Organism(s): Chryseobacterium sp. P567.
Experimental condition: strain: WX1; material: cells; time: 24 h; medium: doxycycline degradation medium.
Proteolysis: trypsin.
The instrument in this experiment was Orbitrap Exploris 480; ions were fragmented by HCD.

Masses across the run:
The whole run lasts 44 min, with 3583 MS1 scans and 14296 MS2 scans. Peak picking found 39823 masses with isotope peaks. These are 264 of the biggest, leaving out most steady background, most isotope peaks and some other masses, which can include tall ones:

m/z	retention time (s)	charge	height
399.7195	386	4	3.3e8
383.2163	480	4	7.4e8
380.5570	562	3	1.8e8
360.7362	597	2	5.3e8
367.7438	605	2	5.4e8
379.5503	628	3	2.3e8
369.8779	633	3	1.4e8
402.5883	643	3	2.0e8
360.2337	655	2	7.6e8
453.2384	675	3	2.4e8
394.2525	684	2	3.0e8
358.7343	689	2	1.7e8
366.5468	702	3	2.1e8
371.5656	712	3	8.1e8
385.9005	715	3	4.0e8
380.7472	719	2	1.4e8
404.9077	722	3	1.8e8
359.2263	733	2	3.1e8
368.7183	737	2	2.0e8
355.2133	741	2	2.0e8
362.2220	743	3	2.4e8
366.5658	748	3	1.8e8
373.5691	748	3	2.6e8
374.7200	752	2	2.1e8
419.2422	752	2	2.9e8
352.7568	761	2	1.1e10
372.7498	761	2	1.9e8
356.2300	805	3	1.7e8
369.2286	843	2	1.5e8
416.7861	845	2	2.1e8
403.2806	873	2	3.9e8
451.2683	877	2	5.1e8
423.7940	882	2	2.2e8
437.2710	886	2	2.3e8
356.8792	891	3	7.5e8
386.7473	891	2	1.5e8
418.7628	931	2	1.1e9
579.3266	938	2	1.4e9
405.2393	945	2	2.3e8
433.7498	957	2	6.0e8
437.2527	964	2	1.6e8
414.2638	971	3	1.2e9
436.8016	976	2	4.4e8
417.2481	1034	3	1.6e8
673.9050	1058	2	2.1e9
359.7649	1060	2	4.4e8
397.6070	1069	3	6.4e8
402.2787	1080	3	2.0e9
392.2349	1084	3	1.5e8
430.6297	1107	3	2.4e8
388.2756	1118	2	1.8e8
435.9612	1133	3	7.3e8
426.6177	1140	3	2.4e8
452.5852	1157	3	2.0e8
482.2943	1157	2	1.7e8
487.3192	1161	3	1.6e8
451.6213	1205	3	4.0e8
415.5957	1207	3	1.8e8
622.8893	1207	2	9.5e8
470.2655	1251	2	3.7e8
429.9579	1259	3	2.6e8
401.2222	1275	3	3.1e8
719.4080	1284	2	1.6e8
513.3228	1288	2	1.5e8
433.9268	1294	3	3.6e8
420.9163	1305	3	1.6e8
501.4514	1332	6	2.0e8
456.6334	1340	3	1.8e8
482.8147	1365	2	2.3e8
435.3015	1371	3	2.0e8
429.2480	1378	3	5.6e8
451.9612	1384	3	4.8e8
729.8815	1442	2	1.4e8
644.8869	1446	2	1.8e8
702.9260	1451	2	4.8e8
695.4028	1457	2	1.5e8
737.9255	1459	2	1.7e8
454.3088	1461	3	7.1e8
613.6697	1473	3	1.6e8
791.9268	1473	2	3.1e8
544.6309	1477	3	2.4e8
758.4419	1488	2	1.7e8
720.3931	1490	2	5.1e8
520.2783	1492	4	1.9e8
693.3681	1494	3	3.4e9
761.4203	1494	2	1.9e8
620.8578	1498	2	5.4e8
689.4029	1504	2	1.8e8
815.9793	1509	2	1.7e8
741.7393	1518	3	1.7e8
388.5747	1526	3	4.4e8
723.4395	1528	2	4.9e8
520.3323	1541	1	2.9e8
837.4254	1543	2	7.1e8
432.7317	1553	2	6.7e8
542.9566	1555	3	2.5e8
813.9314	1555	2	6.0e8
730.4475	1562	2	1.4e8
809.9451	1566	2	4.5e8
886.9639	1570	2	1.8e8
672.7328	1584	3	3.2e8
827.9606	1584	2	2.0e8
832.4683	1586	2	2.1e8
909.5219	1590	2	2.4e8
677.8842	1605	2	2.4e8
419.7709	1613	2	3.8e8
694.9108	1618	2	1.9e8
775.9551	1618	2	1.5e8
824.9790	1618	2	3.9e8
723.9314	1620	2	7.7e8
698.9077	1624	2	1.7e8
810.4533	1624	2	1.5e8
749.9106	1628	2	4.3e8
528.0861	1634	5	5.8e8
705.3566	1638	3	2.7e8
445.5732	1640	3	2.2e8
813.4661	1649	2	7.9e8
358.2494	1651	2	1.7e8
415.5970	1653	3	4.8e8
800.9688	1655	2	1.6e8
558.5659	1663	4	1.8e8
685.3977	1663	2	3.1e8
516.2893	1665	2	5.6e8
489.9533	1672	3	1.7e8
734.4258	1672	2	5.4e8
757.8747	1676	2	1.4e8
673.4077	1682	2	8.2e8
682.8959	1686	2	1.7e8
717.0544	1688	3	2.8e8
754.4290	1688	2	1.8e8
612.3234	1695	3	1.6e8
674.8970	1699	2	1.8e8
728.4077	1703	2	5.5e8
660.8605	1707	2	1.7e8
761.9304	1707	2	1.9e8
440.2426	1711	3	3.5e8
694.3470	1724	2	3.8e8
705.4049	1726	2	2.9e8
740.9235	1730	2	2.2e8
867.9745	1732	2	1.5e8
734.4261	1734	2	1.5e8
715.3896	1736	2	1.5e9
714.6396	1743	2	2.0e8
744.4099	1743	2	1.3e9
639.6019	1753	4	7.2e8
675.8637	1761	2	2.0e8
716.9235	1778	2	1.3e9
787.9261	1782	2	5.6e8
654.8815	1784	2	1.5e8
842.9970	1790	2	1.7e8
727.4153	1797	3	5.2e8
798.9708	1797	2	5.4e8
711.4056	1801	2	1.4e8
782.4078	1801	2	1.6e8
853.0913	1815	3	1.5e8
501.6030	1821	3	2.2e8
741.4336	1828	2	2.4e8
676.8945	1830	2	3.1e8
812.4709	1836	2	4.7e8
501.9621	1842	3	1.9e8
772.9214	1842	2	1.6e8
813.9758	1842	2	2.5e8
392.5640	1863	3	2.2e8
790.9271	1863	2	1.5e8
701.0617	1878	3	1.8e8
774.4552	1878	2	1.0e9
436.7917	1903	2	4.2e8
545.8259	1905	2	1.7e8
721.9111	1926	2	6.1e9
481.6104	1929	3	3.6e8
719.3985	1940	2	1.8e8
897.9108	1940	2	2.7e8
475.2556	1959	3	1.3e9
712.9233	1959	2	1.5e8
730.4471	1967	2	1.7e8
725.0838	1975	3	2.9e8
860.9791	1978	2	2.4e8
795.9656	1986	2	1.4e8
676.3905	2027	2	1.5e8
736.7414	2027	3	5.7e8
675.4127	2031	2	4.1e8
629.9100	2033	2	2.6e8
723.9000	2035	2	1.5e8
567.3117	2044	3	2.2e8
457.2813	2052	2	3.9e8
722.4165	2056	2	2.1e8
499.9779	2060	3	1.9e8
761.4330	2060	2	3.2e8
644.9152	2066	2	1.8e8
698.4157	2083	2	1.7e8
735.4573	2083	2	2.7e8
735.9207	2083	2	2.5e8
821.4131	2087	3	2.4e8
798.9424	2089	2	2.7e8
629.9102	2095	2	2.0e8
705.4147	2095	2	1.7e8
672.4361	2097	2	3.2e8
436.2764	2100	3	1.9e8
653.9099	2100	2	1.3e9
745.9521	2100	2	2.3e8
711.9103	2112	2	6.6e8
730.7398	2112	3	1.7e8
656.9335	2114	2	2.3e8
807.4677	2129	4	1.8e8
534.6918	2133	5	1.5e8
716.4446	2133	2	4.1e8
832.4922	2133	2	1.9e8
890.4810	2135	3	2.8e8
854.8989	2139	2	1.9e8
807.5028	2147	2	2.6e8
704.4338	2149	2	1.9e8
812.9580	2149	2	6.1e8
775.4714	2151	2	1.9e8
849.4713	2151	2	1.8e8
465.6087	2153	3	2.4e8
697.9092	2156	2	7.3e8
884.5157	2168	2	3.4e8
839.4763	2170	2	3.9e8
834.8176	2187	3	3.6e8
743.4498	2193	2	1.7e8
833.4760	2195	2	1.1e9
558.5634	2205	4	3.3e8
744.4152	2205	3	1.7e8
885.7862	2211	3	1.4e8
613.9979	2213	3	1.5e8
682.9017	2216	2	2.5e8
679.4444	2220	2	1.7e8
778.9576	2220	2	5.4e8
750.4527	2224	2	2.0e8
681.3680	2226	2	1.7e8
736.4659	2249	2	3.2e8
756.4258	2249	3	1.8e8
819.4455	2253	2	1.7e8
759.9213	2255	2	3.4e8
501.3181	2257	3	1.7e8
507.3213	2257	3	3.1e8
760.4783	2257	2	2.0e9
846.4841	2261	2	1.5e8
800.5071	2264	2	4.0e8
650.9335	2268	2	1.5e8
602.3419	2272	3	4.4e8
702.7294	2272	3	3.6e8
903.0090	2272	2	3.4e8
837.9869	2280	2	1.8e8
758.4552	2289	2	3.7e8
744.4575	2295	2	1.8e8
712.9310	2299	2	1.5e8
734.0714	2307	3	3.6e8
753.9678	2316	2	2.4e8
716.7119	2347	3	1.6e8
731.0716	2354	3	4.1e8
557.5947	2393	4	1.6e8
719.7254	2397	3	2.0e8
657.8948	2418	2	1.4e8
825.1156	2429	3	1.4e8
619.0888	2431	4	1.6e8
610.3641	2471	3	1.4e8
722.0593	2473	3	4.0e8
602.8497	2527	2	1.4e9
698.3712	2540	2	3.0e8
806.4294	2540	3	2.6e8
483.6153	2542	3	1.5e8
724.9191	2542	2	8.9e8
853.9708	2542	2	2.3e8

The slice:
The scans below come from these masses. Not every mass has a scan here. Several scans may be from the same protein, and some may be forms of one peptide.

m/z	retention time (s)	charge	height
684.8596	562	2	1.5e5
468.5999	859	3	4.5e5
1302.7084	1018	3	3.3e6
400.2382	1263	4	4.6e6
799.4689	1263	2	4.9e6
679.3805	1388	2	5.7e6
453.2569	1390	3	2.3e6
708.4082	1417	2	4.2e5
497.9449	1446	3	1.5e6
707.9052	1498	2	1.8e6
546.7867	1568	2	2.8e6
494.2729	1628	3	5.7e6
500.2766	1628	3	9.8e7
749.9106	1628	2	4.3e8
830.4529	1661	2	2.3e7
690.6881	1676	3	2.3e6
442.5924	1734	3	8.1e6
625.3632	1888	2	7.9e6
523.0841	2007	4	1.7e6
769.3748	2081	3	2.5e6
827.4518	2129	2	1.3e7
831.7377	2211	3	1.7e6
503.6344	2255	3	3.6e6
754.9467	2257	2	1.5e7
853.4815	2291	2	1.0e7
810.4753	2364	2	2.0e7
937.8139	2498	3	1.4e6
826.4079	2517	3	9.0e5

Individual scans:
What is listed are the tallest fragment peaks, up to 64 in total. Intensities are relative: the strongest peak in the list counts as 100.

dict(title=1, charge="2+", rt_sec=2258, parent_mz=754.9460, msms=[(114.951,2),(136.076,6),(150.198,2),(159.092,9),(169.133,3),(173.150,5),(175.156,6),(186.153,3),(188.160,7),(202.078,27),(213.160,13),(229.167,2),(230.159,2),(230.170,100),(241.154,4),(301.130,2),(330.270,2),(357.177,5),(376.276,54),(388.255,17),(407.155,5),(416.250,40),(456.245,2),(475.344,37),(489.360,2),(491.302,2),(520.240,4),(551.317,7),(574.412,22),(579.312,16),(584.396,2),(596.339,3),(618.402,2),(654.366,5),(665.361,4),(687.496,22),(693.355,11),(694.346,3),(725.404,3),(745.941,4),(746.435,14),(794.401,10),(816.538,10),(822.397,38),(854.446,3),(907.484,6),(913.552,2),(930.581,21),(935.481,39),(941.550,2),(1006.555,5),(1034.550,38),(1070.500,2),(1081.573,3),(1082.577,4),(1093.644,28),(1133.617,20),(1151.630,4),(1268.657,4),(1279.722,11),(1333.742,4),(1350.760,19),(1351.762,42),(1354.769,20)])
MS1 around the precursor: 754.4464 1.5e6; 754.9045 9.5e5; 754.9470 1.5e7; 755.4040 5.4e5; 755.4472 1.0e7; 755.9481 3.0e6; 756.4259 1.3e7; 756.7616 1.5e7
Fragment matches: 376.276 = y1, 475.344 = y2, 574.412 = y3, 687.496 = y4, 816.538 = y5, 930.581 = y6, 1093.644 = y7, 416.250 = b1, 579.312 = b2, 693.355 = b3, 822.397 = b4, 935.481 = b5, 1034.550 = b6, 1133.617 = b7, 913.552 = y6-17, 388.255 = a1, 551.317 = a2, 665.361 = a3, 794.401 = a4, 907.484 = a5, 1006.555 = a6, 745.941 = precursor-18^2, 746.435 = precursor-17^2, 213.160 = internal LV, 357.177 = internal NEL, 407.155 = internal YNE, 456.245 = internal NELV, 520.240 = internal YNEL, 136.076 = imm(Y), 159.092 = imm(W), 230.170 = whole tag
Peptide: [TMT6plex]-WYNELVVK[TMT6plex]
Confidence: confident, 99%
Could also be: none close
From: Proline--tRNA ligase (proS, A0A1Z3VYB5, Chryseobacterium indologenes)

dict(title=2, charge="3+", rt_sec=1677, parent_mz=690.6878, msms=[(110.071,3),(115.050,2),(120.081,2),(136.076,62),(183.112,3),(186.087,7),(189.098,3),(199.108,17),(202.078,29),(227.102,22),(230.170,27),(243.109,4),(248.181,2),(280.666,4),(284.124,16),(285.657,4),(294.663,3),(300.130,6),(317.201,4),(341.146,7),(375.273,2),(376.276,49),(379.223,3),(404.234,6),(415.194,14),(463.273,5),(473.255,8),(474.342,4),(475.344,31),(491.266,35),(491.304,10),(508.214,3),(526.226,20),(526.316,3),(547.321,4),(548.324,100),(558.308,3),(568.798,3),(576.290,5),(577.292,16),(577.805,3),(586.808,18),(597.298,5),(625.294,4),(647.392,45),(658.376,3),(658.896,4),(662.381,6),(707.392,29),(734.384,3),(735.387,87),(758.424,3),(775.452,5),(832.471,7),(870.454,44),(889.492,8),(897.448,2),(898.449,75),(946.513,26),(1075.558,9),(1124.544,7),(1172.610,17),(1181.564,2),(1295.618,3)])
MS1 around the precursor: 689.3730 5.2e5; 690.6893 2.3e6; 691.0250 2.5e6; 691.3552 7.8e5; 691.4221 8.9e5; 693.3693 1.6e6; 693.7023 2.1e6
Fragment matches: 376.276 = y1, 491.304 = y2, 548.324 = y3, 647.392 = y4, 775.452 = y5, 832.471 = y6, 889.492 = y7, 946.513 = y8, 1075.558 = y9, 1172.610 = y10, 586.808 = y10^2, 317.201 = b1, 404.234 = b2, 491.266 = b3, 735.387 = b5, 898.449 = b6, 1124.544 = b8, 1181.564 = b9, 1295.618 = b11, 758.424 = y5-17, 379.223 = y5-18^2, 577.805 = y10-18^2, 473.255 = b3-18, 463.273 = a3, 707.392 = a5, 870.454 = a6, 115.050 = internal GG, 186.087 = internal GQ, 199.108 = internal PE-28, 227.102 = internal PE, 243.109 = internal GGQ, 284.124 = internal PEG, 300.130 = internal GGGQ, 341.146 = internal PEGG, 526.226 = internal PEGGGQ, 120.081 = imm(F), 136.076 = imm(Y), 230.170 = whole tag
Peptide: [TMT6plex]-SSSPFYPEGGGQVGDK[TMT6plex]
Confidence: confident, 99%
Could also be: none close
From: Alanine--tRNA ligase (alaS, A0AAD0Z382, Chryseobacterium indologenes)

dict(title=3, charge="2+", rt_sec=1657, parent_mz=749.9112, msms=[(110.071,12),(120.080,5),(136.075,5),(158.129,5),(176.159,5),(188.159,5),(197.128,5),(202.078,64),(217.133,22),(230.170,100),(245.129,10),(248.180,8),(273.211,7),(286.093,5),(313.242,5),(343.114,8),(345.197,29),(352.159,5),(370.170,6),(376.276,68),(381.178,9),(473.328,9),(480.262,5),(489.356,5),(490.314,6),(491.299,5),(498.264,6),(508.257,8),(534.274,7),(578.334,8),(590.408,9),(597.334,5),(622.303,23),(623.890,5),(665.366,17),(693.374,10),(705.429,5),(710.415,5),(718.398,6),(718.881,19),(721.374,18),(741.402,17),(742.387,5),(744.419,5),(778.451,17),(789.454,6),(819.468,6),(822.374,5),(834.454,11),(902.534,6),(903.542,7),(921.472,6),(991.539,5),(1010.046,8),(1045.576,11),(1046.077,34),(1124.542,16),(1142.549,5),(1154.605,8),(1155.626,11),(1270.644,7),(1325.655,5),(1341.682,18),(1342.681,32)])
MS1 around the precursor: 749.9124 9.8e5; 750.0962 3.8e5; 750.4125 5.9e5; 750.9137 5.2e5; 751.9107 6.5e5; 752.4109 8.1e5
Fragment matches: 376.276 = y1, 491.299 = y2, 578.334 = y3, 665.366 = y4, 778.451 = y5, 345.197 = b1, 508.257 = b2, 622.303 = b3, 721.374 = b4, 834.454 = b5, 480.262 = a2, 693.374 = a4, 741.402 = precursor-17^2, 136.075 = imm(Y), 230.170 = whole tag
Peptide: [TMT6plex]-DYNVLSSDK[TMT6plex]
Confidence: confident, 99%
Could also be: none close
From: DUF4292 domain-containing protein (EU348_05575, A0A411DJZ7, Chryseobacterium indologenes)

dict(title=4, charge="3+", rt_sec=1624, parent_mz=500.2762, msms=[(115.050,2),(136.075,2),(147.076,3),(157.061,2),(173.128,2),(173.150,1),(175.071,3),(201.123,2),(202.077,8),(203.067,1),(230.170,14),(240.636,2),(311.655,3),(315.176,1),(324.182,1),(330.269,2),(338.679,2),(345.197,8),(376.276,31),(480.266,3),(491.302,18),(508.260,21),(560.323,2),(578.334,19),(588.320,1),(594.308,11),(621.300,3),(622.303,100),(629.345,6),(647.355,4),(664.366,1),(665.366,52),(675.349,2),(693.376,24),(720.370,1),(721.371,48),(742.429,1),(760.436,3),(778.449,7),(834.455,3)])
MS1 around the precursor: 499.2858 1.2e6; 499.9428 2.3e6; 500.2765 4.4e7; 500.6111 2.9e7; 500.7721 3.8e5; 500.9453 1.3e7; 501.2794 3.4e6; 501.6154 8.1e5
The same neutral mass as scan 3, in a different charge state. Shared peaks include that scan's b3, b4, b5, y1, y2, y3, y4 and y5.
Fragment matches: 376.276 = y1, 491.302 = y2, 578.334 = y3, 665.366 = y4, 778.449 = y5, 345.197 = b1, 508.260 = b2, 622.303 = b3, 721.371 = b4, 834.455 = b5, 560.323 = y3-18, 647.355 = y4-18, 324.182 = y4-18^2, 760.436 = y5-18, 480.266 = a2, 594.308 = a3, 693.376 = a4, 147.076 = internal SS-28, 157.061 = internal SS-18, 173.128 = internal LS-28, 175.071 = internal SS, 201.123 = internal LS, 203.067 = internal SD, 136.075 = imm(Y), 230.170 = whole tag
Peptide: [TMT6plex]-DYNVLSSDK[TMT6plex]
Confidence: confident, 99%
Could also be: none close
From: DUF4292 domain-containing protein (EU348_05575, A0A411DJZ7, Chryseobacterium indologenes)

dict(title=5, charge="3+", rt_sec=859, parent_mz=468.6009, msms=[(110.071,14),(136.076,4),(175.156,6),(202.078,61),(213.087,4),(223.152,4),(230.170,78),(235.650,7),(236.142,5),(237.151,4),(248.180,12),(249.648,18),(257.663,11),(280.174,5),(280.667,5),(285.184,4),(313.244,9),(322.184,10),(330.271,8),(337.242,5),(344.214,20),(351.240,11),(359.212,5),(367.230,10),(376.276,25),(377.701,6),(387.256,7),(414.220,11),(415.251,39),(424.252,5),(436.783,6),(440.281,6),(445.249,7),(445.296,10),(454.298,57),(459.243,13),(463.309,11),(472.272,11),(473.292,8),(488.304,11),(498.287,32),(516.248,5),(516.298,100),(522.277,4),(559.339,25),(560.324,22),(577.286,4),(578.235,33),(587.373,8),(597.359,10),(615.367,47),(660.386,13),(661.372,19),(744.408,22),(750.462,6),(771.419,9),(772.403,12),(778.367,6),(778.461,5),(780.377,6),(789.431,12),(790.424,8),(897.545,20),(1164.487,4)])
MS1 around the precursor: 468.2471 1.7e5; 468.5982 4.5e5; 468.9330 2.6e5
Fragment matches: 376.276 = y1, 463.309 = y2, 660.386 = y4, 789.431 = y5, 344.214 = b1, 415.251 = b2, 516.298 = b3, 615.367 = b4, 744.408 = b5, 445.296 = y2-18, 223.152 = y2-18^2, 559.339 = y3-18, 560.324 = y3-17, 280.174 = y3-18^2, 280.667 = y3-17^2, 322.184 = y4-17^2, 771.419 = y5-18, 772.403 = y5-17, 522.277 = y8-17^2, 498.287 = b3-18, 597.359 = b4-18, 387.256 = a2, 488.304 = a3, 587.373 = a4, 213.087 = internal ET[Dehydrated], 230.170 = whole tag
Peptide: [TMT6plex]-NATVET[Dehydrated]NSK[TMT6plex]
Confidence: tentative, 60%
Could also be: [TMT6plex]-NATVETNS[Dehydrated]K[TMT6plex] - doubtful, 30%
From: Nucleotidyltransferase (EU348_19880, A0A411DSG1, Chryseobacterium indologenes)

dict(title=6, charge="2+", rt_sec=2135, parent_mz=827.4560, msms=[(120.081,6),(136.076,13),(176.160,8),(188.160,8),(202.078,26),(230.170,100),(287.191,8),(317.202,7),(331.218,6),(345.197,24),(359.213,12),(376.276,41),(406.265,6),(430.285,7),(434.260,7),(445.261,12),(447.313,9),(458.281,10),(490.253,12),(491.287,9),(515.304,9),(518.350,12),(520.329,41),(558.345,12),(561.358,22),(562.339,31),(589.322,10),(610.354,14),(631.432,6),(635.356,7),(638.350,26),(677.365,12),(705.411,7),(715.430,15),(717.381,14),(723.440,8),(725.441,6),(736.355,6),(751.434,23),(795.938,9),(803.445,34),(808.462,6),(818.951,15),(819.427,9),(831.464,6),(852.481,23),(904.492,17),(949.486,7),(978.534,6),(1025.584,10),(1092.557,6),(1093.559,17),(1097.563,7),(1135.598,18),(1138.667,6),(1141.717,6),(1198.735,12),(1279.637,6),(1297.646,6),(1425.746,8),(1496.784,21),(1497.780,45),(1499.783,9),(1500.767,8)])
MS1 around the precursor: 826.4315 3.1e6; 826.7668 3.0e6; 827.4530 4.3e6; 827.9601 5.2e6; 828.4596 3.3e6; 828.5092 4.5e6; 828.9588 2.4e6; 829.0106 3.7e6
Fragment matches: 376.276 = y1, 562.339 = y3, 677.365 = y4, 359.213 = b1, 490.253 = b2, 589.322 = b3, 717.381 = b4, 1092.557 = b7, 331.218 = a1, 120.081 = imm(F), 230.170 = whole tag
Peptide: [TMT6plex]-EMVQLFDGEK[TMT6plex]
Confidence: fairly confident, 90%
Could also be: none close
From: DUF4292 domain-containing protein (EU348_05575, A0A411DJZ7, Chryseobacterium indologenes)

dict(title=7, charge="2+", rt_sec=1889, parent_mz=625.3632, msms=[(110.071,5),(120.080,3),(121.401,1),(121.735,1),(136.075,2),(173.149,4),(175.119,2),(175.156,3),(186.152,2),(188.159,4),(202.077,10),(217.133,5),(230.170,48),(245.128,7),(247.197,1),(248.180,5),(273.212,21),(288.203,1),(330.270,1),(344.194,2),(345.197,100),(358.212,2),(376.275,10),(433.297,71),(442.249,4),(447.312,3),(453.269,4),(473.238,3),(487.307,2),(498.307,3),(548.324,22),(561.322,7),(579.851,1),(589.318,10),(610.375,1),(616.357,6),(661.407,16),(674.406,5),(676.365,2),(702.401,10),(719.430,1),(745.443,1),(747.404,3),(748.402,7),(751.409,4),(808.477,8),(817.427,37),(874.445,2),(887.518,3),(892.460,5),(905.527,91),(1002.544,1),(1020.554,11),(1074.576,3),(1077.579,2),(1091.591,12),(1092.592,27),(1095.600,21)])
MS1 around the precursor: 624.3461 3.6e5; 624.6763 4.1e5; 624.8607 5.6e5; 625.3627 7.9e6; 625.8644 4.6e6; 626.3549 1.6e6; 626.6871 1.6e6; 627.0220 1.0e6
Fragment matches: 376.275 = y1, 433.297 = y2, 548.324 = y3, 661.407 = y4, 808.477 = y5, 905.527 = y6, 453.269 = y6^2, 345.197 = b1, 442.249 = b2, 589.318 = b3, 702.401 = b4, 817.427 = b5, 874.445 = b6, 561.322 = a3, 674.406 = a4, 616.357 = precursor-18^2, 217.133 = internal PF-28, 245.128 = internal PF, 358.212 = internal PFL, 473.238 = internal PFLN[Deamidated], 120.080 = imm(F), 230.170 = whole tag
Peptide: [TMT6plex]-DPFLN[Deamidated]GK[TMT6plex]
Confidence: confident, 99%
Could also be: none close
From: DUF1343 domain-containing protein (EU348_04140, A0A411DJ62, Chryseobacterium indologenes)

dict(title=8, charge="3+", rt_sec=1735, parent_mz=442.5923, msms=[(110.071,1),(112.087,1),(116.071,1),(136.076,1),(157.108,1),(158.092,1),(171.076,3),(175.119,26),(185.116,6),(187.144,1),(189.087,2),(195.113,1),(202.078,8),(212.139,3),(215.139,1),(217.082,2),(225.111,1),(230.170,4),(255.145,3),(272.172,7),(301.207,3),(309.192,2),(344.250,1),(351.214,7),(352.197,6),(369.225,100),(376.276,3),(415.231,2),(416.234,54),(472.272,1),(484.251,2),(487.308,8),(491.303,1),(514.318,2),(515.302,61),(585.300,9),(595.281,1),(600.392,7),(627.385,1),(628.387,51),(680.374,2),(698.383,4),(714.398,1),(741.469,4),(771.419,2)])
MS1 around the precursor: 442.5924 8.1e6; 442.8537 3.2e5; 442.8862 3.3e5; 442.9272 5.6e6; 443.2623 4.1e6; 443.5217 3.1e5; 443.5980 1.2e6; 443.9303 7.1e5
Fragment matches: 175.119 = y1, 272.172 = y2, 369.225 = y3, 185.116 = y3^2, 484.251 = y4, 585.300 = y5, 698.383 = y6, 301.207 = b1, 416.234 = b2, 515.302 = b3, 628.387 = b4, 741.469 = b5, 157.108 = y1-18, 158.092 = y1-17, 255.145 = y2-17, 351.214 = y3-18, 352.197 = y3-17, 680.374 = y6-18, 487.308 = a3, 600.392 = a4, 187.144 = internal IT-28, 189.087 = internal TD-28, 195.113 = internal PP, 215.139 = internal IT, 217.082 = internal TD, 112.087 = imm(R-17), 230.170 = whole tag
Peptide: [TMT6plex]-ADVLITDPPR
Confidence: confident, 99%
Could also be: none close
From: 23S rRNA (Uracil(1939)-C(5))-methyltransferase RlmD (rlmD, A0A411DI34, Chryseobacterium indologenes)

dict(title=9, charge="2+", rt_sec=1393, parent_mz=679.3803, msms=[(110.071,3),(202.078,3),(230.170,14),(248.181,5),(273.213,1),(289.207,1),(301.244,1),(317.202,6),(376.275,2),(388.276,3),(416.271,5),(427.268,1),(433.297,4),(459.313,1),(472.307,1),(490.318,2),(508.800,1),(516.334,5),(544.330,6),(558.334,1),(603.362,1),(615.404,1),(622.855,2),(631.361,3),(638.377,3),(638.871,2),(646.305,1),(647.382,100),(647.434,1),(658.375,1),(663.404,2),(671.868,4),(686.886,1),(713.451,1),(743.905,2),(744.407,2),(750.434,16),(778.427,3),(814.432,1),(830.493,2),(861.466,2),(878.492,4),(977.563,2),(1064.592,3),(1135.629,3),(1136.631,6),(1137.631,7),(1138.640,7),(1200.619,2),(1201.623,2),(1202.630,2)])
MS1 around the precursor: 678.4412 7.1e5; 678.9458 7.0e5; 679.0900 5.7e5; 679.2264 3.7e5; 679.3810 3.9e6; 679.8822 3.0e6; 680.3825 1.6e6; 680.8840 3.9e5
Fragment matches: 376.275 = y1, 433.297 = y2, 814.432 = y5, 317.202 = b1, 416.271 = b2, 544.330 = b3, 631.361 = b4, 778.427 = b5, 663.404 = y4-64, 878.492 = y6-64, 977.563 = y7-64, 861.466 = b6-64, 289.207 = a1, 388.276 = a2, 516.334 = a3, 603.362 = a4, 750.434 = a5, 647.382 = precursor-64^2, 230.170 = whole tag
Peptide: [TMT6plex]-SVQSFM[Oxidation]GK[TMT6plex]
Confidence: fairly confident, 95%
Could also be: none close
From: DUF4292 domain-containing protein (EU348_05575, A0A411DJZ7, Chryseobacterium indologenes)

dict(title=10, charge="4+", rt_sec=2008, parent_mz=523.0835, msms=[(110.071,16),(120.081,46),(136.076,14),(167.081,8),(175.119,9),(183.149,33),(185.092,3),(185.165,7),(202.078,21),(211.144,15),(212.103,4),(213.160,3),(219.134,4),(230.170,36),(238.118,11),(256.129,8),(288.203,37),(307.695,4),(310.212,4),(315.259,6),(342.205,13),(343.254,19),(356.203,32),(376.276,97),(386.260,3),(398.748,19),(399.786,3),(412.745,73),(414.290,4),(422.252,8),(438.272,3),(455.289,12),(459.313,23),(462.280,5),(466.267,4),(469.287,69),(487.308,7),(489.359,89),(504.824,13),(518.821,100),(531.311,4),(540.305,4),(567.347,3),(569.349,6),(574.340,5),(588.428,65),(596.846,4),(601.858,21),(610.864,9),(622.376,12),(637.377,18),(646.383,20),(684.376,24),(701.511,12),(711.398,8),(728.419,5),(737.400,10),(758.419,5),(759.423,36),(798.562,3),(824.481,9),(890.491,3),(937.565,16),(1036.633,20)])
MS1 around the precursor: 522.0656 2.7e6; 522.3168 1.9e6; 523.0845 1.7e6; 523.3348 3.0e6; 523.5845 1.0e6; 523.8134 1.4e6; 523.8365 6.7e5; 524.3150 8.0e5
Fragment matches: 376.276 = y1, 489.359 = y2, 588.428 = y3, 701.511 = y4, 798.562 = y5, 399.786 = y5^2, 574.340 = b3, 711.398 = b4, 356.203 = b4^2, 824.481 = b5, 412.745 = b5^2, 937.565 = b6, 469.287 = b6^2, 1036.633 = b7, 518.821 = b7^2, 567.347 = b8^2, 610.864 = b9^2, 646.383 = b10^2, 601.858 = b9-18^2, 637.377 = b10-18^2, 167.081 = internal PS-18, 183.149 = internal PI-28, 185.092 = internal PS, 185.165 = internal IV-28, 211.144 = internal PI, 213.160 = internal IV, 238.118 = internal PSA-18, 256.129 = internal PSA, 310.212 = internal IVP, 459.313 = internal K[TMT6plex]E-28, 466.267 = internal PSAPI, 487.308 = internal K[TMT6plex]E, 110.071 = imm(H), 230.170 = whole tag
Peptide: SK[TMT6plex]EHLIVPSAPIVLK[TMT6plex]
Confidence: confident, 99%
Could also be: none close
From: a variant or close relative of Alanine--tRNA ligase (alaS, A0AAD0Z382, Chryseobacterium indologenes)

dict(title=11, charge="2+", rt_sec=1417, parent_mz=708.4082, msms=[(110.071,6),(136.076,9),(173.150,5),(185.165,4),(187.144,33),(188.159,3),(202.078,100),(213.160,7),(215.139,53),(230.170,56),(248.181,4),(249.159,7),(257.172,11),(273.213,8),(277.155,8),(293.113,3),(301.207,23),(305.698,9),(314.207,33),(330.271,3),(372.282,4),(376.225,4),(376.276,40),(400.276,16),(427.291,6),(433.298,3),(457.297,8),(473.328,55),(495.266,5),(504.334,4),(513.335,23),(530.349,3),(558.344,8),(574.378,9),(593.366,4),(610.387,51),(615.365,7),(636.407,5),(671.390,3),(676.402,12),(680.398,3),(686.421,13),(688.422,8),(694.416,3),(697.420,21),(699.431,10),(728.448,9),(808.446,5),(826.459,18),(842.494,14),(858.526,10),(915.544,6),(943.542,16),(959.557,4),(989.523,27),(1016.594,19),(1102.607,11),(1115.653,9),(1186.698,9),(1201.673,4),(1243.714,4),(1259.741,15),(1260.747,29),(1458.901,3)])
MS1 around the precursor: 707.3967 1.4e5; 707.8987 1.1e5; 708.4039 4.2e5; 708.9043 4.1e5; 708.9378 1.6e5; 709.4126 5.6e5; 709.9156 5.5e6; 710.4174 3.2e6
Fragment matches: 376.276 = y1, 513.335 = y2, 610.387 = y3, 697.420 = y4, 826.459 = y5, 989.523 = y6, 495.266 = y6^2, 1102.607 = y7, 1201.673 = y8, 215.139 = b2, 314.207 = b3, 427.291 = b4, 593.366 = y3-17, 680.398 = y4-17, 808.446 = y5-18, 187.144 = a2, 376.225 = internal VLY, 110.071 = imm(H), 136.076 = imm(Y), 230.170 = whole tag
Peptide: TIVLYESPHK[TMT6plex]
Confidence: confident, 99%
Could also be: none close
From: Ribosomal RNA small subunit methyltransferase I (rsmI, A0A1Z3W690, Chryseobacterium indologenes)

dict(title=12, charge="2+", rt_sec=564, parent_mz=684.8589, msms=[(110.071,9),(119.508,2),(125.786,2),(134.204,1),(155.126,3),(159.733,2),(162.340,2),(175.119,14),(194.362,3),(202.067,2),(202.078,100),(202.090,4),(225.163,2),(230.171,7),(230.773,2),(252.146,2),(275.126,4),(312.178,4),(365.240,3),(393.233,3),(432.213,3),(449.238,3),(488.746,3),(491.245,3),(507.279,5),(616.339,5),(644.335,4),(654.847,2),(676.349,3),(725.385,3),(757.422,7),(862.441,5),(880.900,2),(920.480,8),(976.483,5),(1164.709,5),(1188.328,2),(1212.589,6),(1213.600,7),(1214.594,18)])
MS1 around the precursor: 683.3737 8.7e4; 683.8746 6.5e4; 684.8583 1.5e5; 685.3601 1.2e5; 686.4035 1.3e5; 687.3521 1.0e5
Fragment matches: 175.119 = y1, 312.178 = y2, 449.238 = y3, 725.385 = y5, 862.441 = y6, 976.483 = y7, 488.746 = y7^2, 393.233 = b1, 507.279 = b2, 644.335 = b3, 757.422 = b4, 920.480 = b5, 432.213 = y3-17, 365.240 = a1, 616.339 = a3, 676.349 = precursor-17^2, 110.071 = imm(H), 230.171 = whole tag
Peptide: [TMT6plex]-YNHLYHHR
Confidence: confident, 99%
Could also be: none close
From: Damage-inducible protein DinB (EU348_10915, A0A411DMR8, Chryseobacterium indologenes)

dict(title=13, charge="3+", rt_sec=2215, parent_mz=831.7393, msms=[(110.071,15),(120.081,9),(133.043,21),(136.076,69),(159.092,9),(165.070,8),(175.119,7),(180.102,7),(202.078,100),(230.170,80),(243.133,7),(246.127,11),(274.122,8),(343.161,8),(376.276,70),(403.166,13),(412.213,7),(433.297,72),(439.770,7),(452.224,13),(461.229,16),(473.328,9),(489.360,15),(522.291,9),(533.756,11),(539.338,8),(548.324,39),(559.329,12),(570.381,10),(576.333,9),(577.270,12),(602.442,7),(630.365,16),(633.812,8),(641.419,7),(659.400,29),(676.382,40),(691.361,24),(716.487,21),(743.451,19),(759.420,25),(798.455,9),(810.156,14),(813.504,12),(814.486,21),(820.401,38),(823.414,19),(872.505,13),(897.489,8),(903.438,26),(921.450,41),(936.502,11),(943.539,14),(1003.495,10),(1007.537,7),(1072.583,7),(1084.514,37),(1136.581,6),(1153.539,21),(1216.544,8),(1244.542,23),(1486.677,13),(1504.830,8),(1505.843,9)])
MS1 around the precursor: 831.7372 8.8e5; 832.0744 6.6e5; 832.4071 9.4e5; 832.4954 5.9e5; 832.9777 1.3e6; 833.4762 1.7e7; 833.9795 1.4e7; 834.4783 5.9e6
Fragment matches: 376.276 = y1, 433.297 = y2, 548.324 = y3, 676.382 = y4, 823.414 = y5, 412.213 = y5^2, 936.502 = y6, 1007.537 = y7, 1136.581 = y8, 576.333 = b4, 691.361 = b5, 820.401 = b6, 921.450 = b7, 1084.514 = b8, 1244.542 = b9, 1486.677 = b11, 759.420 = y5-64, 872.505 = y6-64, 943.539 = y7-64, 1072.583 = y8-64, 903.438 = b7-18, 1216.544 = a9, 243.133 = internal IE, 246.127 = internal C[Carbamidomethyl]I-28, 274.122 = internal C[Carbamidomethyl]I, 403.166 = internal C[Carbamidomethyl]IE, 120.081 = imm(F), 133.043 = imm(C(cam)), 136.076 = imm(Y), 230.170 = whole tag
Peptide: [TMT6plex]-FAGADETYC[Carbamidomethyl]IEALM[Oxidation]QDGK[TMT6plex]
Confidence: confident, 99%
Could also be: none close
From: Proline--tRNA ligase (proS, A0A1Z3VYB5, Chryseobacterium indologenes)

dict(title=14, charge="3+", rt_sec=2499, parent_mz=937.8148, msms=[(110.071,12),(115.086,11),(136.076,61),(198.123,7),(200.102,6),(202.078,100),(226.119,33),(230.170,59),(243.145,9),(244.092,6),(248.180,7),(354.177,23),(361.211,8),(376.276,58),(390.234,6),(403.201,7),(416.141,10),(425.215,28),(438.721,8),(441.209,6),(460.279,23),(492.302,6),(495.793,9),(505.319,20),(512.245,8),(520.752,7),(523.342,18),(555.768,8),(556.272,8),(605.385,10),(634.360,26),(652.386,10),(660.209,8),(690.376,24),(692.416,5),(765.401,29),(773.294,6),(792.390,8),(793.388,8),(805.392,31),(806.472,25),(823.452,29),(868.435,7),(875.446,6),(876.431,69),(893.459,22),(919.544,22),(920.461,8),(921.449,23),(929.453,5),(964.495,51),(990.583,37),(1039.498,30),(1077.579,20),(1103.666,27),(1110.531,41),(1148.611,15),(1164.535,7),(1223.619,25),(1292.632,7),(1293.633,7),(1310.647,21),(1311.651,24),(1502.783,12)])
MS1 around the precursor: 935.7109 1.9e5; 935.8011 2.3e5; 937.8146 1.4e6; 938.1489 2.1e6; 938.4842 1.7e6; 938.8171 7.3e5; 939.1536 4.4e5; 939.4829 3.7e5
Fragment matches: 376.276 = y1, 505.319 = y2, 634.360 = y3, 765.401 = y4, 893.459 = y5, 964.495 = y6, 1077.579 = y7, 1148.611 = y8, 361.211 = b1, 460.279 = b2, 805.392 = b5, 876.431 = b6, 1039.498 = b7, 1110.531 = b8, 1223.619 = b9, 1310.647 = b10, 875.446 = y5-18, 438.721 = y5-17^2, 1292.632 = b10-18, 198.123 = internal PQ-28, 200.102 = internal QA, 226.119 = internal PQ, 354.177 = internal PQQ, 425.215 = internal PQQA, 441.209 = internal SPQQ, 136.076 = imm(Y), 230.170 = whole tag, 1293.633 = b10-18 isotope, 1311.651 = b10 isotope
Peptide: [TMT6plex]-MVTEDAYALSPQQAIAQMEEK[TMT6plex]
Confidence: confident, 99%
Could also be: none close
From: Uncharacterized protein (EU348_06395, A0A411DKH6, Chryseobacterium indologenes)

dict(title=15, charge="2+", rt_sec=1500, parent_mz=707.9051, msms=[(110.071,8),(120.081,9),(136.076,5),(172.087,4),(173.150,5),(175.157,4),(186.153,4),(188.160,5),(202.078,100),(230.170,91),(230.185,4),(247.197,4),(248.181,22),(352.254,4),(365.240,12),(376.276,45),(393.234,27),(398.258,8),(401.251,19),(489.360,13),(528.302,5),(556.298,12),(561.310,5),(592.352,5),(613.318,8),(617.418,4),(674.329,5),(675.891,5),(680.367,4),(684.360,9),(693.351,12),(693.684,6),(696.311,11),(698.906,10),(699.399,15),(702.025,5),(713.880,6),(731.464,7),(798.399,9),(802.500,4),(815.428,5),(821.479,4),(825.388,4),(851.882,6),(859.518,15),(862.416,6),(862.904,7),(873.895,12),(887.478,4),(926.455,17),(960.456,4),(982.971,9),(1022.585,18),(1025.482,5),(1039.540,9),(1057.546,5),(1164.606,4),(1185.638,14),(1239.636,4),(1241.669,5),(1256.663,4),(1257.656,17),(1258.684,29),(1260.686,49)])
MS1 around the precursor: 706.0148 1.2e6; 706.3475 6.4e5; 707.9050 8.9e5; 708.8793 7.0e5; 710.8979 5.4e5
Fragment matches: 376.276 = y1, 489.360 = y2, 617.418 = y3, 731.464 = y4, 802.500 = y5, 859.518 = y6, 1022.585 = y7, 393.234 = b1, 556.298 = b2, 613.318 = b3, 684.360 = b4, 798.399 = b5, 926.455 = b6, 1039.540 = b7, 365.240 = a1, 528.302 = a2, 698.906 = precursor-18^2, 699.399 = precursor-17^2, 136.076 = imm(Y), 230.170 = whole tag
Peptide: [TMT6plex]-YYGANQLK[TMT6plex]
Confidence: confident, 99%
Could also be: none close
From: T9SS C-terminal target domain-containing protein (EG352_03660, A0AAD1DUL3, Chryseobacterium indologenes)

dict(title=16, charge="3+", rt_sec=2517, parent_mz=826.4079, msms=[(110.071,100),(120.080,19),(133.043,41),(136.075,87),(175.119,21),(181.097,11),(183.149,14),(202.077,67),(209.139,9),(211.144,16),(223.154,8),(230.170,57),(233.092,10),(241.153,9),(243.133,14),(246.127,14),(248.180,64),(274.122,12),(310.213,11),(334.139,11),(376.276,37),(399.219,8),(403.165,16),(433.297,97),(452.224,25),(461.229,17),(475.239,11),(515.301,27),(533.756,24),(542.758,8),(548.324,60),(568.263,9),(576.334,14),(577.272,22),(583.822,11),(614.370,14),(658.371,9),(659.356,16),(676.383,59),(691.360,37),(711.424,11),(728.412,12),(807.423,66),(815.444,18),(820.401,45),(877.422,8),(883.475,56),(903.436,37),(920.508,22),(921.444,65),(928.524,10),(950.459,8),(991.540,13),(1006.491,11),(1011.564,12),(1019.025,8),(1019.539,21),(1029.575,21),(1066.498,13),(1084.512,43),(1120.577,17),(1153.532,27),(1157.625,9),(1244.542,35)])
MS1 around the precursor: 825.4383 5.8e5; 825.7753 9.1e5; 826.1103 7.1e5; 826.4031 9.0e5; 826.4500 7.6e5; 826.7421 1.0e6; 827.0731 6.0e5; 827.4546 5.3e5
Relative to scan 13, the neutral mass is about 15.99 Da lighter. Shared peaks include scan 13's b6, b7, b8, b9, y1, y2, y3 and y4. Shifted by that mass: that scan's y5 to 807.423, y6 to 920.508, y7 to 991.540, y8 to 1120.577.
Fragment matches: 376.276 = y1, 433.297 = y2, 548.324 = y3, 676.383 = y4, 807.423 = y5, 920.508 = y6, 991.540 = y7, 1120.577 = y8, 576.334 = b4, 691.360 = b5, 820.401 = b6, 921.444 = b7, 1084.512 = b8, 1244.542 = b9, 658.371 = y4-18, 659.356 = y4-17, 903.436 = b7-18, 1066.498 = b8-18, 243.133 = internal IE, 246.127 = internal C[Carbamidomethyl]I-28, 274.122 = internal C[Carbamidomethyl]I, 403.165 = internal C[Carbamidomethyl]IE, 120.080 = imm(F), 133.043 = imm(C(cam)), 136.075 = imm(Y), 230.170 = whole tag
Peptide: [TMT6plex]-FAGADETYC[Carbamidomethyl]IEALMQDGK[TMT6plex]
Confidence: confident, 99%
Could also be: none close
From: Proline--tRNA ligase (proS, A0A1Z3VYB5, Chryseobacterium indologenes)

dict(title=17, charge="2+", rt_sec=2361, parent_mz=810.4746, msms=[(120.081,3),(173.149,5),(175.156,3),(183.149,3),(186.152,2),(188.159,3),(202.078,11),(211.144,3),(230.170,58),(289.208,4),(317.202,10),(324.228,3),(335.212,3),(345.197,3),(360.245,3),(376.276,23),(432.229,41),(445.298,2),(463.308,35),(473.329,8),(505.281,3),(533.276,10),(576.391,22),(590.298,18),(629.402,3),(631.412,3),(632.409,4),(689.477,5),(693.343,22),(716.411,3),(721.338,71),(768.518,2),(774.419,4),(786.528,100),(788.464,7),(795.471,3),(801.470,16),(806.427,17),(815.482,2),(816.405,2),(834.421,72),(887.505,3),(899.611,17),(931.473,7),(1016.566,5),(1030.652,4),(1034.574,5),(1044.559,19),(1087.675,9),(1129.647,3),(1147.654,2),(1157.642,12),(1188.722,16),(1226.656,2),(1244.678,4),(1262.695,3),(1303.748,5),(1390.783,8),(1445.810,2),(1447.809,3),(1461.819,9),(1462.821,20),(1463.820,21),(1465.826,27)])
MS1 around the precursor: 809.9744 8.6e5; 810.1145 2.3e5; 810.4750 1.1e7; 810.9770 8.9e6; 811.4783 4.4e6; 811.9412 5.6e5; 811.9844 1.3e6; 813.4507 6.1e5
Fragment matches: 376.276 = y1, 463.308 = y2, 576.391 = y3, 689.477 = y4, 786.528 = y5, 899.611 = y6, 1030.652 = y7, 1087.675 = y8, 1188.722 = y9, 1303.748 = y10, 317.202 = b1, 432.229 = b2, 533.276 = b3, 590.298 = b4, 721.338 = b5, 834.421 = b6, 931.473 = b7, 1044.559 = b8, 1157.642 = b9, 1244.678 = b10, 445.298 = y2-18, 768.518 = y5-18, 816.405 = b6-18, 1226.656 = b10-18, 289.208 = a1, 505.281 = a3, 693.343 = a5, 806.427 = a6, 1016.566 = a8, 1129.647 = a9, 801.470 = precursor-18^2, 183.149 = internal LP-28, 211.144 = internal LP, 324.228 = internal LPL, 230.170 = whole tag
Peptide: [TMT6plex]-SDTGMLPLLSK[TMT6plex]
Confidence: confident, 99%
Could also be: none close
From: Malate dehydrogenase (EG352_09885, A0A1Z3W3L9, Chryseobacterium indologenes)

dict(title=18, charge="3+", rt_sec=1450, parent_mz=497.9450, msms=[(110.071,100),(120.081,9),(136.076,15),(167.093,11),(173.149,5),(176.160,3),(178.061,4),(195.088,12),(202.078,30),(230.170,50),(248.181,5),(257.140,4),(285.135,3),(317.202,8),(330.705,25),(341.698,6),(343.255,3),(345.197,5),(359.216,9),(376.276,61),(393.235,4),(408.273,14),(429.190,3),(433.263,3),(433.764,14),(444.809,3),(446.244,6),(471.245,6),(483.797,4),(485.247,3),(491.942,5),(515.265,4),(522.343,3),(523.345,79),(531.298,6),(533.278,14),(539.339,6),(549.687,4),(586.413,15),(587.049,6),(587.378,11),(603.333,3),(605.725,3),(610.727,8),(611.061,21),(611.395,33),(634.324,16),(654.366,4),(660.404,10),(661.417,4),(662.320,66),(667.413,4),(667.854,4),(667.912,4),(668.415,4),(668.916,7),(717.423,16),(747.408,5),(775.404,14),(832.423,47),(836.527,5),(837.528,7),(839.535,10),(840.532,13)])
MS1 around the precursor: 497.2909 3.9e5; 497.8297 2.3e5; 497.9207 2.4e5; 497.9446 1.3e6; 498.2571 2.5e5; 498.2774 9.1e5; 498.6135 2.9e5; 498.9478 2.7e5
Fragment matches: 376.276 = y1, 523.345 = y2, 660.404 = y3, 330.705 = y3^2, 717.423 = y4, 359.216 = y4^2, 345.197 = b1, 446.244 = b2, 533.278 = b3, 662.320 = b4, 775.404 = b5, 832.423 = b6, 485.247 = b7^2, 515.265 = b3-18, 317.202 = a1, 634.324 = a4, 747.408 = a5, 491.942 = precursor-18^3, 167.093 = internal GH-28, 195.088 = internal GH, 257.140 = internal HF-28, 285.135 = internal HF, 110.071 = imm(H), 120.081 = imm(F), 230.170 = whole tag
Peptide: [TMT6plex]-N[Deamidated]TSEIGHFK[TMT6plex]
Confidence: confident, 99%
Could also be: none close
From: Alanine--tRNA ligase (alaS, A0AAD0Z382, Chryseobacterium indologenes)

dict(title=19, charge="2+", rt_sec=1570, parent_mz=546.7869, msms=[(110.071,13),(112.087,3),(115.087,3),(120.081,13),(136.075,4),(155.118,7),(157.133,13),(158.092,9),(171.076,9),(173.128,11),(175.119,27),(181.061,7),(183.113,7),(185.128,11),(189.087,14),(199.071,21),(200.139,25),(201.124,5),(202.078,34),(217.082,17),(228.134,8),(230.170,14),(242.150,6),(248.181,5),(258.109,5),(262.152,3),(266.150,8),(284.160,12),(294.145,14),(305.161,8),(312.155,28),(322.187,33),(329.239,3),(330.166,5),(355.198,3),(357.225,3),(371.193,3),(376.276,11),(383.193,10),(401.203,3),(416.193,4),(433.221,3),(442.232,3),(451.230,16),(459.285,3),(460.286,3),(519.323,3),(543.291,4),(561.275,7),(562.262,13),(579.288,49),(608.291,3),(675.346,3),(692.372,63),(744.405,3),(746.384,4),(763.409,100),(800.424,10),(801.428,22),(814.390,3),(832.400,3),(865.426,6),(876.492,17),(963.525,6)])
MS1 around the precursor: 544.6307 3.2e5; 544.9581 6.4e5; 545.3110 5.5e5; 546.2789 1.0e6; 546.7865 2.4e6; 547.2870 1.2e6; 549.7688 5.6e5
Fragment matches: 175.119 = y1, 322.187 = y2, 451.230 = y3, 579.288 = y4, 692.372 = y5, 763.409 = y6, 876.492 = y7, 963.525 = y8, 217.082 = b2, 330.166 = b3, 401.203 = b4, 158.092 = y1-17, 305.161 = y2-17, 433.221 = y3-18, 561.275 = y4-18, 562.262 = y4-17, 675.346 = y5-17, 746.384 = y6-17, 199.071 = b2-18, 312.155 = b3-18, 383.193 = b4-18, 189.087 = a2, 157.133 = internal IA-28, 173.128 = internal SI-28, 183.113 = internal SI-18, 185.128 = internal IA, 201.124 = internal SI, 242.150 = internal LQ, 258.109 = internal QE, 371.193 = internal LQE, 442.232 = internal ALQE, 112.087 = imm(R-17), 120.081 = imm(F)
Peptide: ESIALQEFR
Confidence: confident, 99%
Could also be: none close
From: a variant or close relative of Alanine--tRNA ligase (alaS, A0AAD0Z382, Chryseobacterium indologenes)

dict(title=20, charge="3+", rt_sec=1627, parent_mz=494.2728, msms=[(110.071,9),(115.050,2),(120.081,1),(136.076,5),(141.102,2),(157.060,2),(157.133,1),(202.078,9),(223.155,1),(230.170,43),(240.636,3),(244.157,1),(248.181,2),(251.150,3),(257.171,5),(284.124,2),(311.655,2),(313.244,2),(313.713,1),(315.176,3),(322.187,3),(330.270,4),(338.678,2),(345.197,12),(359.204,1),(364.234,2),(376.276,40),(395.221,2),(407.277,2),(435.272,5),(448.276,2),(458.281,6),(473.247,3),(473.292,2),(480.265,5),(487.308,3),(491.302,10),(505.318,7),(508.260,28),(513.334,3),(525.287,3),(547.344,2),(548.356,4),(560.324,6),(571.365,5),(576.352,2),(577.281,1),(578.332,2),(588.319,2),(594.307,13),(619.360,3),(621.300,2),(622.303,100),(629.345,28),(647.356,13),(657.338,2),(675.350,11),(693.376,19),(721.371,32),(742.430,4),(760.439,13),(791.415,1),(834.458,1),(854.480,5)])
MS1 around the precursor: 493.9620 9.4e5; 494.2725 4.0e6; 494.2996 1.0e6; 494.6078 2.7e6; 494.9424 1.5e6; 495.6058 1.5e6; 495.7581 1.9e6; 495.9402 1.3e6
Compared with scan 4, this peptide measures about 18.01 Da lighter. The peaks in common include that scan's b1, b2, b3, b4, b5, y1, y2 and y3. Moved by the same mass: that scan's y4 to 647.356, y5 to 760.439.
Fragment matches: 376.276 = y1, 491.302 = y2, 578.332 = y3, 647.356 = y4, 760.439 = y5, 345.197 = b1, 508.260 = b2, 622.303 = b3, 721.371 = b4, 834.458 = b5, 473.292 = y2-18, 560.324 = y3-18, 629.345 = y4-18, 315.176 = y4-18^2, 742.430 = y5-18, 480.265 = a2, 594.307 = a3, 693.376 = a4, 157.060 = internal S[Dehydrated]S, 136.076 = imm(Y), 230.170 = whole tag
Peptide: [TMT6plex]-DYNVLS[Dehydrated]SDK[TMT6plex]
Confidence: tentative, 60%
Could also be: [TMT6plex]-DYNVLSS[Dehydrated]DK[TMT6plex] - doubtful, 25%
From: DUF4292 domain-containing protein (EU348_05575, A0A411DJZ7, Chryseobacterium indologenes)

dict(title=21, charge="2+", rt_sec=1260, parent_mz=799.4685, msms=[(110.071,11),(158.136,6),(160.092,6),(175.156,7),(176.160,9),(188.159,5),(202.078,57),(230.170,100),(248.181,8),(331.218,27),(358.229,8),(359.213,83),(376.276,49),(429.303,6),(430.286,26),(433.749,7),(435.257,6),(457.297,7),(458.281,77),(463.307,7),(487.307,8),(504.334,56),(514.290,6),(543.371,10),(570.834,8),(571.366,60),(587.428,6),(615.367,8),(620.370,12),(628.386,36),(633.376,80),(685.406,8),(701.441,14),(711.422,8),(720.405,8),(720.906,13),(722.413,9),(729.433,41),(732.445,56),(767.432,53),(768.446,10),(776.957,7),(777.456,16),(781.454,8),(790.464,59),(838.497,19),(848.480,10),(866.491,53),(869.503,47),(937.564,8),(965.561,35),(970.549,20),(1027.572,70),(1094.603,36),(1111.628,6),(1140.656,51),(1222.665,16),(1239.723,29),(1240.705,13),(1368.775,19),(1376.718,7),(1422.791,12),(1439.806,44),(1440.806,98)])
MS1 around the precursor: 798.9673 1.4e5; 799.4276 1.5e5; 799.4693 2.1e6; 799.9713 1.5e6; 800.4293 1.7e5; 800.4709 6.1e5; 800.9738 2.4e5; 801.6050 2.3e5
Fragment matches: 376.276 = y1, 504.334 = y2, 633.376 = y3, 732.445 = y4, 869.503 = y5, 435.257 = y5^2, 970.549 = y6, 1027.572 = y7, 514.290 = y7^2, 1140.656 = y8, 570.834 = y8^2, 1239.723 = y9, 620.370 = y9^2, 359.213 = b1, 458.281 = b2, 571.366 = b3, 628.386 = b4, 729.433 = b5, 866.491 = b6, 433.749 = b6^2, 965.561 = b7, 1094.603 = b8, 1222.665 = b9, 487.307 = y2-17, 615.367 = y3-18, 711.422 = b5-18, 848.480 = b6-18, 331.218 = a1, 430.286 = a2, 543.371 = a3, 701.441 = a5, 838.497 = a6, 937.564 = a7, 790.464 = precursor-18^2, 110.071 = imm(H), 230.170 = whole tag
Peptide: [TMT6plex]-EVLGTHVEQK[TMT6plex]
Confidence: confident, 99%
Could also be: none close
From: Alanine--tRNA ligase (alaS, A0AAD0Z382, Chryseobacterium indologenes)

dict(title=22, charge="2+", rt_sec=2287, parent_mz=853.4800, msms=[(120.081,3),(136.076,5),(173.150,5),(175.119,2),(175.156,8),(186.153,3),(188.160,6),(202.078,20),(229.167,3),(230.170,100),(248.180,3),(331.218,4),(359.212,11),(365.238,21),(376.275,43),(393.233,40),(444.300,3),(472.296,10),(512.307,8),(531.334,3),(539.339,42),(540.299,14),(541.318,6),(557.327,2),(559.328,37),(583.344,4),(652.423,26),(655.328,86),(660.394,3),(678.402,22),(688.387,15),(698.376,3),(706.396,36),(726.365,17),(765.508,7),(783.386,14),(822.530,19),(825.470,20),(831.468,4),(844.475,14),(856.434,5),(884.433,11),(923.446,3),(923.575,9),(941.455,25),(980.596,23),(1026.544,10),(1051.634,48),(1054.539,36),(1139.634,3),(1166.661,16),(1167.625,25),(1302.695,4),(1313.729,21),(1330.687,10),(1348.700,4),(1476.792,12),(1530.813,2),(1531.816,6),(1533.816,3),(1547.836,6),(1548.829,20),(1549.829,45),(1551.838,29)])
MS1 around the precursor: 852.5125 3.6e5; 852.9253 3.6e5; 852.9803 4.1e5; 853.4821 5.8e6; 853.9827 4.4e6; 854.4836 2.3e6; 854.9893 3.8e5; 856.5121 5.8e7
Fragment matches: 376.275 = y1, 539.339 = y2, 652.423 = y3, 765.508 = y4, 822.530 = y5, 923.575 = y6, 980.596 = y7, 1051.634 = y8, 1166.661 = y9, 1313.729 = y10, 393.233 = b1, 540.299 = b2, 655.328 = b3, 726.365 = b4, 783.386 = b5, 884.433 = b6, 941.455 = b7, 1054.539 = b8, 1167.625 = b9, 1330.687 = b10, 923.446 = b7-18, 365.238 = a1, 512.307 = a2, 856.434 = a6, 1026.544 = a8, 1139.634 = a9, 1302.695 = a10, 844.475 = precursor-18^2, 120.081 = imm(F), 136.076 = imm(Y), 230.170 = whole tag
Peptide: [TMT6plex]-YFDAGTGLLYK[TMT6plex]
Confidence: confident, 99%
Could also be: none close
From: DUF4292 domain-containing protein (EU348_05575, A0A411DJZ7, Chryseobacterium indologenes)

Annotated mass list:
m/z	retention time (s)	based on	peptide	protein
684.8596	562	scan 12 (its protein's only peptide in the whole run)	[TMT6plex]-YNHLYHHR	Damage-inducible protein DinB (A0A411DMR8) (rests on one peptide)
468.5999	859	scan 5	[TMT6plex]-NATVET[Dehydrated]NSK[TMT6plex] (site uncertain)	Nucleotidyltransferase (A0A411DSG1)
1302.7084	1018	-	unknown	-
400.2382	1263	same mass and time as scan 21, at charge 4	[TMT6plex]-EVLGTHVEQK[TMT6plex]	alaS
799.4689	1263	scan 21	[TMT6plex]-EVLGTHVEQK[TMT6plex]	alaS
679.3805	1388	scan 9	[TMT6plex]-SVQSFM[Oxidation]GK[TMT6plex]	DUF4292 domain-containing protein (A0A411DJZ7)
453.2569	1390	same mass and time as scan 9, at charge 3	[TMT6plex]-SVQSFM[Oxidation]GK[TMT6plex]	DUF4292 domain-containing protein (A0A411DJZ7)
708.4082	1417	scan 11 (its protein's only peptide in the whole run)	TIVLYESPHK[TMT6plex]	rsmI (rests on one peptide)
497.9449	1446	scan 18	[TMT6plex]-N[Deamidated]TSEIGHFK[TMT6plex]	alaS
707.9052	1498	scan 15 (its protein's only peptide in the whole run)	[TMT6plex]-YYGANQLK[TMT6plex]	T9SS C-terminal target domain-containing protein (A0AAD1DUL3) (rests on one peptide)
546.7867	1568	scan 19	ESIALQEFR	a variant or close relative of alaS
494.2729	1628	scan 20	[TMT6plex]-DYNVLS[Dehydrated]SDK[TMT6plex] (site uncertain)	DUF4292 domain-containing protein (A0A411DJZ7)
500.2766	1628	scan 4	[TMT6plex]-DYNVLSSDK[TMT6plex]	DUF4292 domain-containing protein (A0A411DJZ7)
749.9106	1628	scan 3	[TMT6plex]-DYNVLSSDK[TMT6plex]	DUF4292 domain-containing protein (A0A411DJZ7)
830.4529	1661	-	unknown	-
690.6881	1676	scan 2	[TMT6plex]-SSSPFYPEGGGQVGDK[TMT6plex]	alaS
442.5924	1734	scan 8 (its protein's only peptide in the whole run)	[TMT6plex]-ADVLITDPPR	rlmD (rests on one peptide)
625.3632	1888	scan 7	[TMT6plex]-DPFLN[Deamidated]GK[TMT6plex]	DUF1343 domain-containing protein (A0A411DJ62)
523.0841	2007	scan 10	SK[TMT6plex]EHLIVPSAPIVLK[TMT6plex]	a variant or close relative of alaS
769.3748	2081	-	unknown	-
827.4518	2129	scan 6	[TMT6plex]-EMVQLFDGEK[TMT6plex]	DUF4292 domain-containing protein (A0A411DJZ7)
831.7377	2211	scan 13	[TMT6plex]-FAGADETYC[Carbamidomethyl]IEALM[Oxidation]QDGK[TMT6plex]	proS
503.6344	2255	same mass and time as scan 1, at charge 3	[TMT6plex]-WYNELVVK[TMT6plex]	proS
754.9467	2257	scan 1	[TMT6plex]-WYNELVVK[TMT6plex]	proS
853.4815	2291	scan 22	[TMT6plex]-YFDAGTGLLYK[TMT6plex]	DUF4292 domain-containing protein (A0A411DJZ7)
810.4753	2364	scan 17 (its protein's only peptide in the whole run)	[TMT6plex]-SDTGMLPLLSK[TMT6plex]	Malate dehydrogenase (A0A1Z3W3L9) (rests on one peptide)
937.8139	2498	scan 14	[TMT6plex]-MVTEDAYALSPQQAIAQMEEK[TMT6plex]	Uncharacterized protein (A0A411DKH6)
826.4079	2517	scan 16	[TMT6plex]-FAGADETYC[Carbamidomethyl]IEALMQDGK[TMT6plex]	proS

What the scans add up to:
- Scans 1, 13 and 16: 2 peptides of Proline--tRNA ligase (proS, A0A1Z3VYB5, Chryseobacterium indologenes). These scans cover residues 14-21 and 217-234 of its 491 residues.
- Scans 2, 10, 18, 19 and 21: 5 peptides of Alanine--tRNA ligase (alaS, A0AAD0Z382, Chryseobacterium indologenes) or of its close relatives.
- Scans 3, 4, 6, 9, 20 and 22: 4 peptides of DUF4292 domain-containing protein (EU348_05575, A0A411DJZ7, Chryseobacterium indologenes). These scans cover residues 88-105, 153-161 and 165-175 of its 228 residues.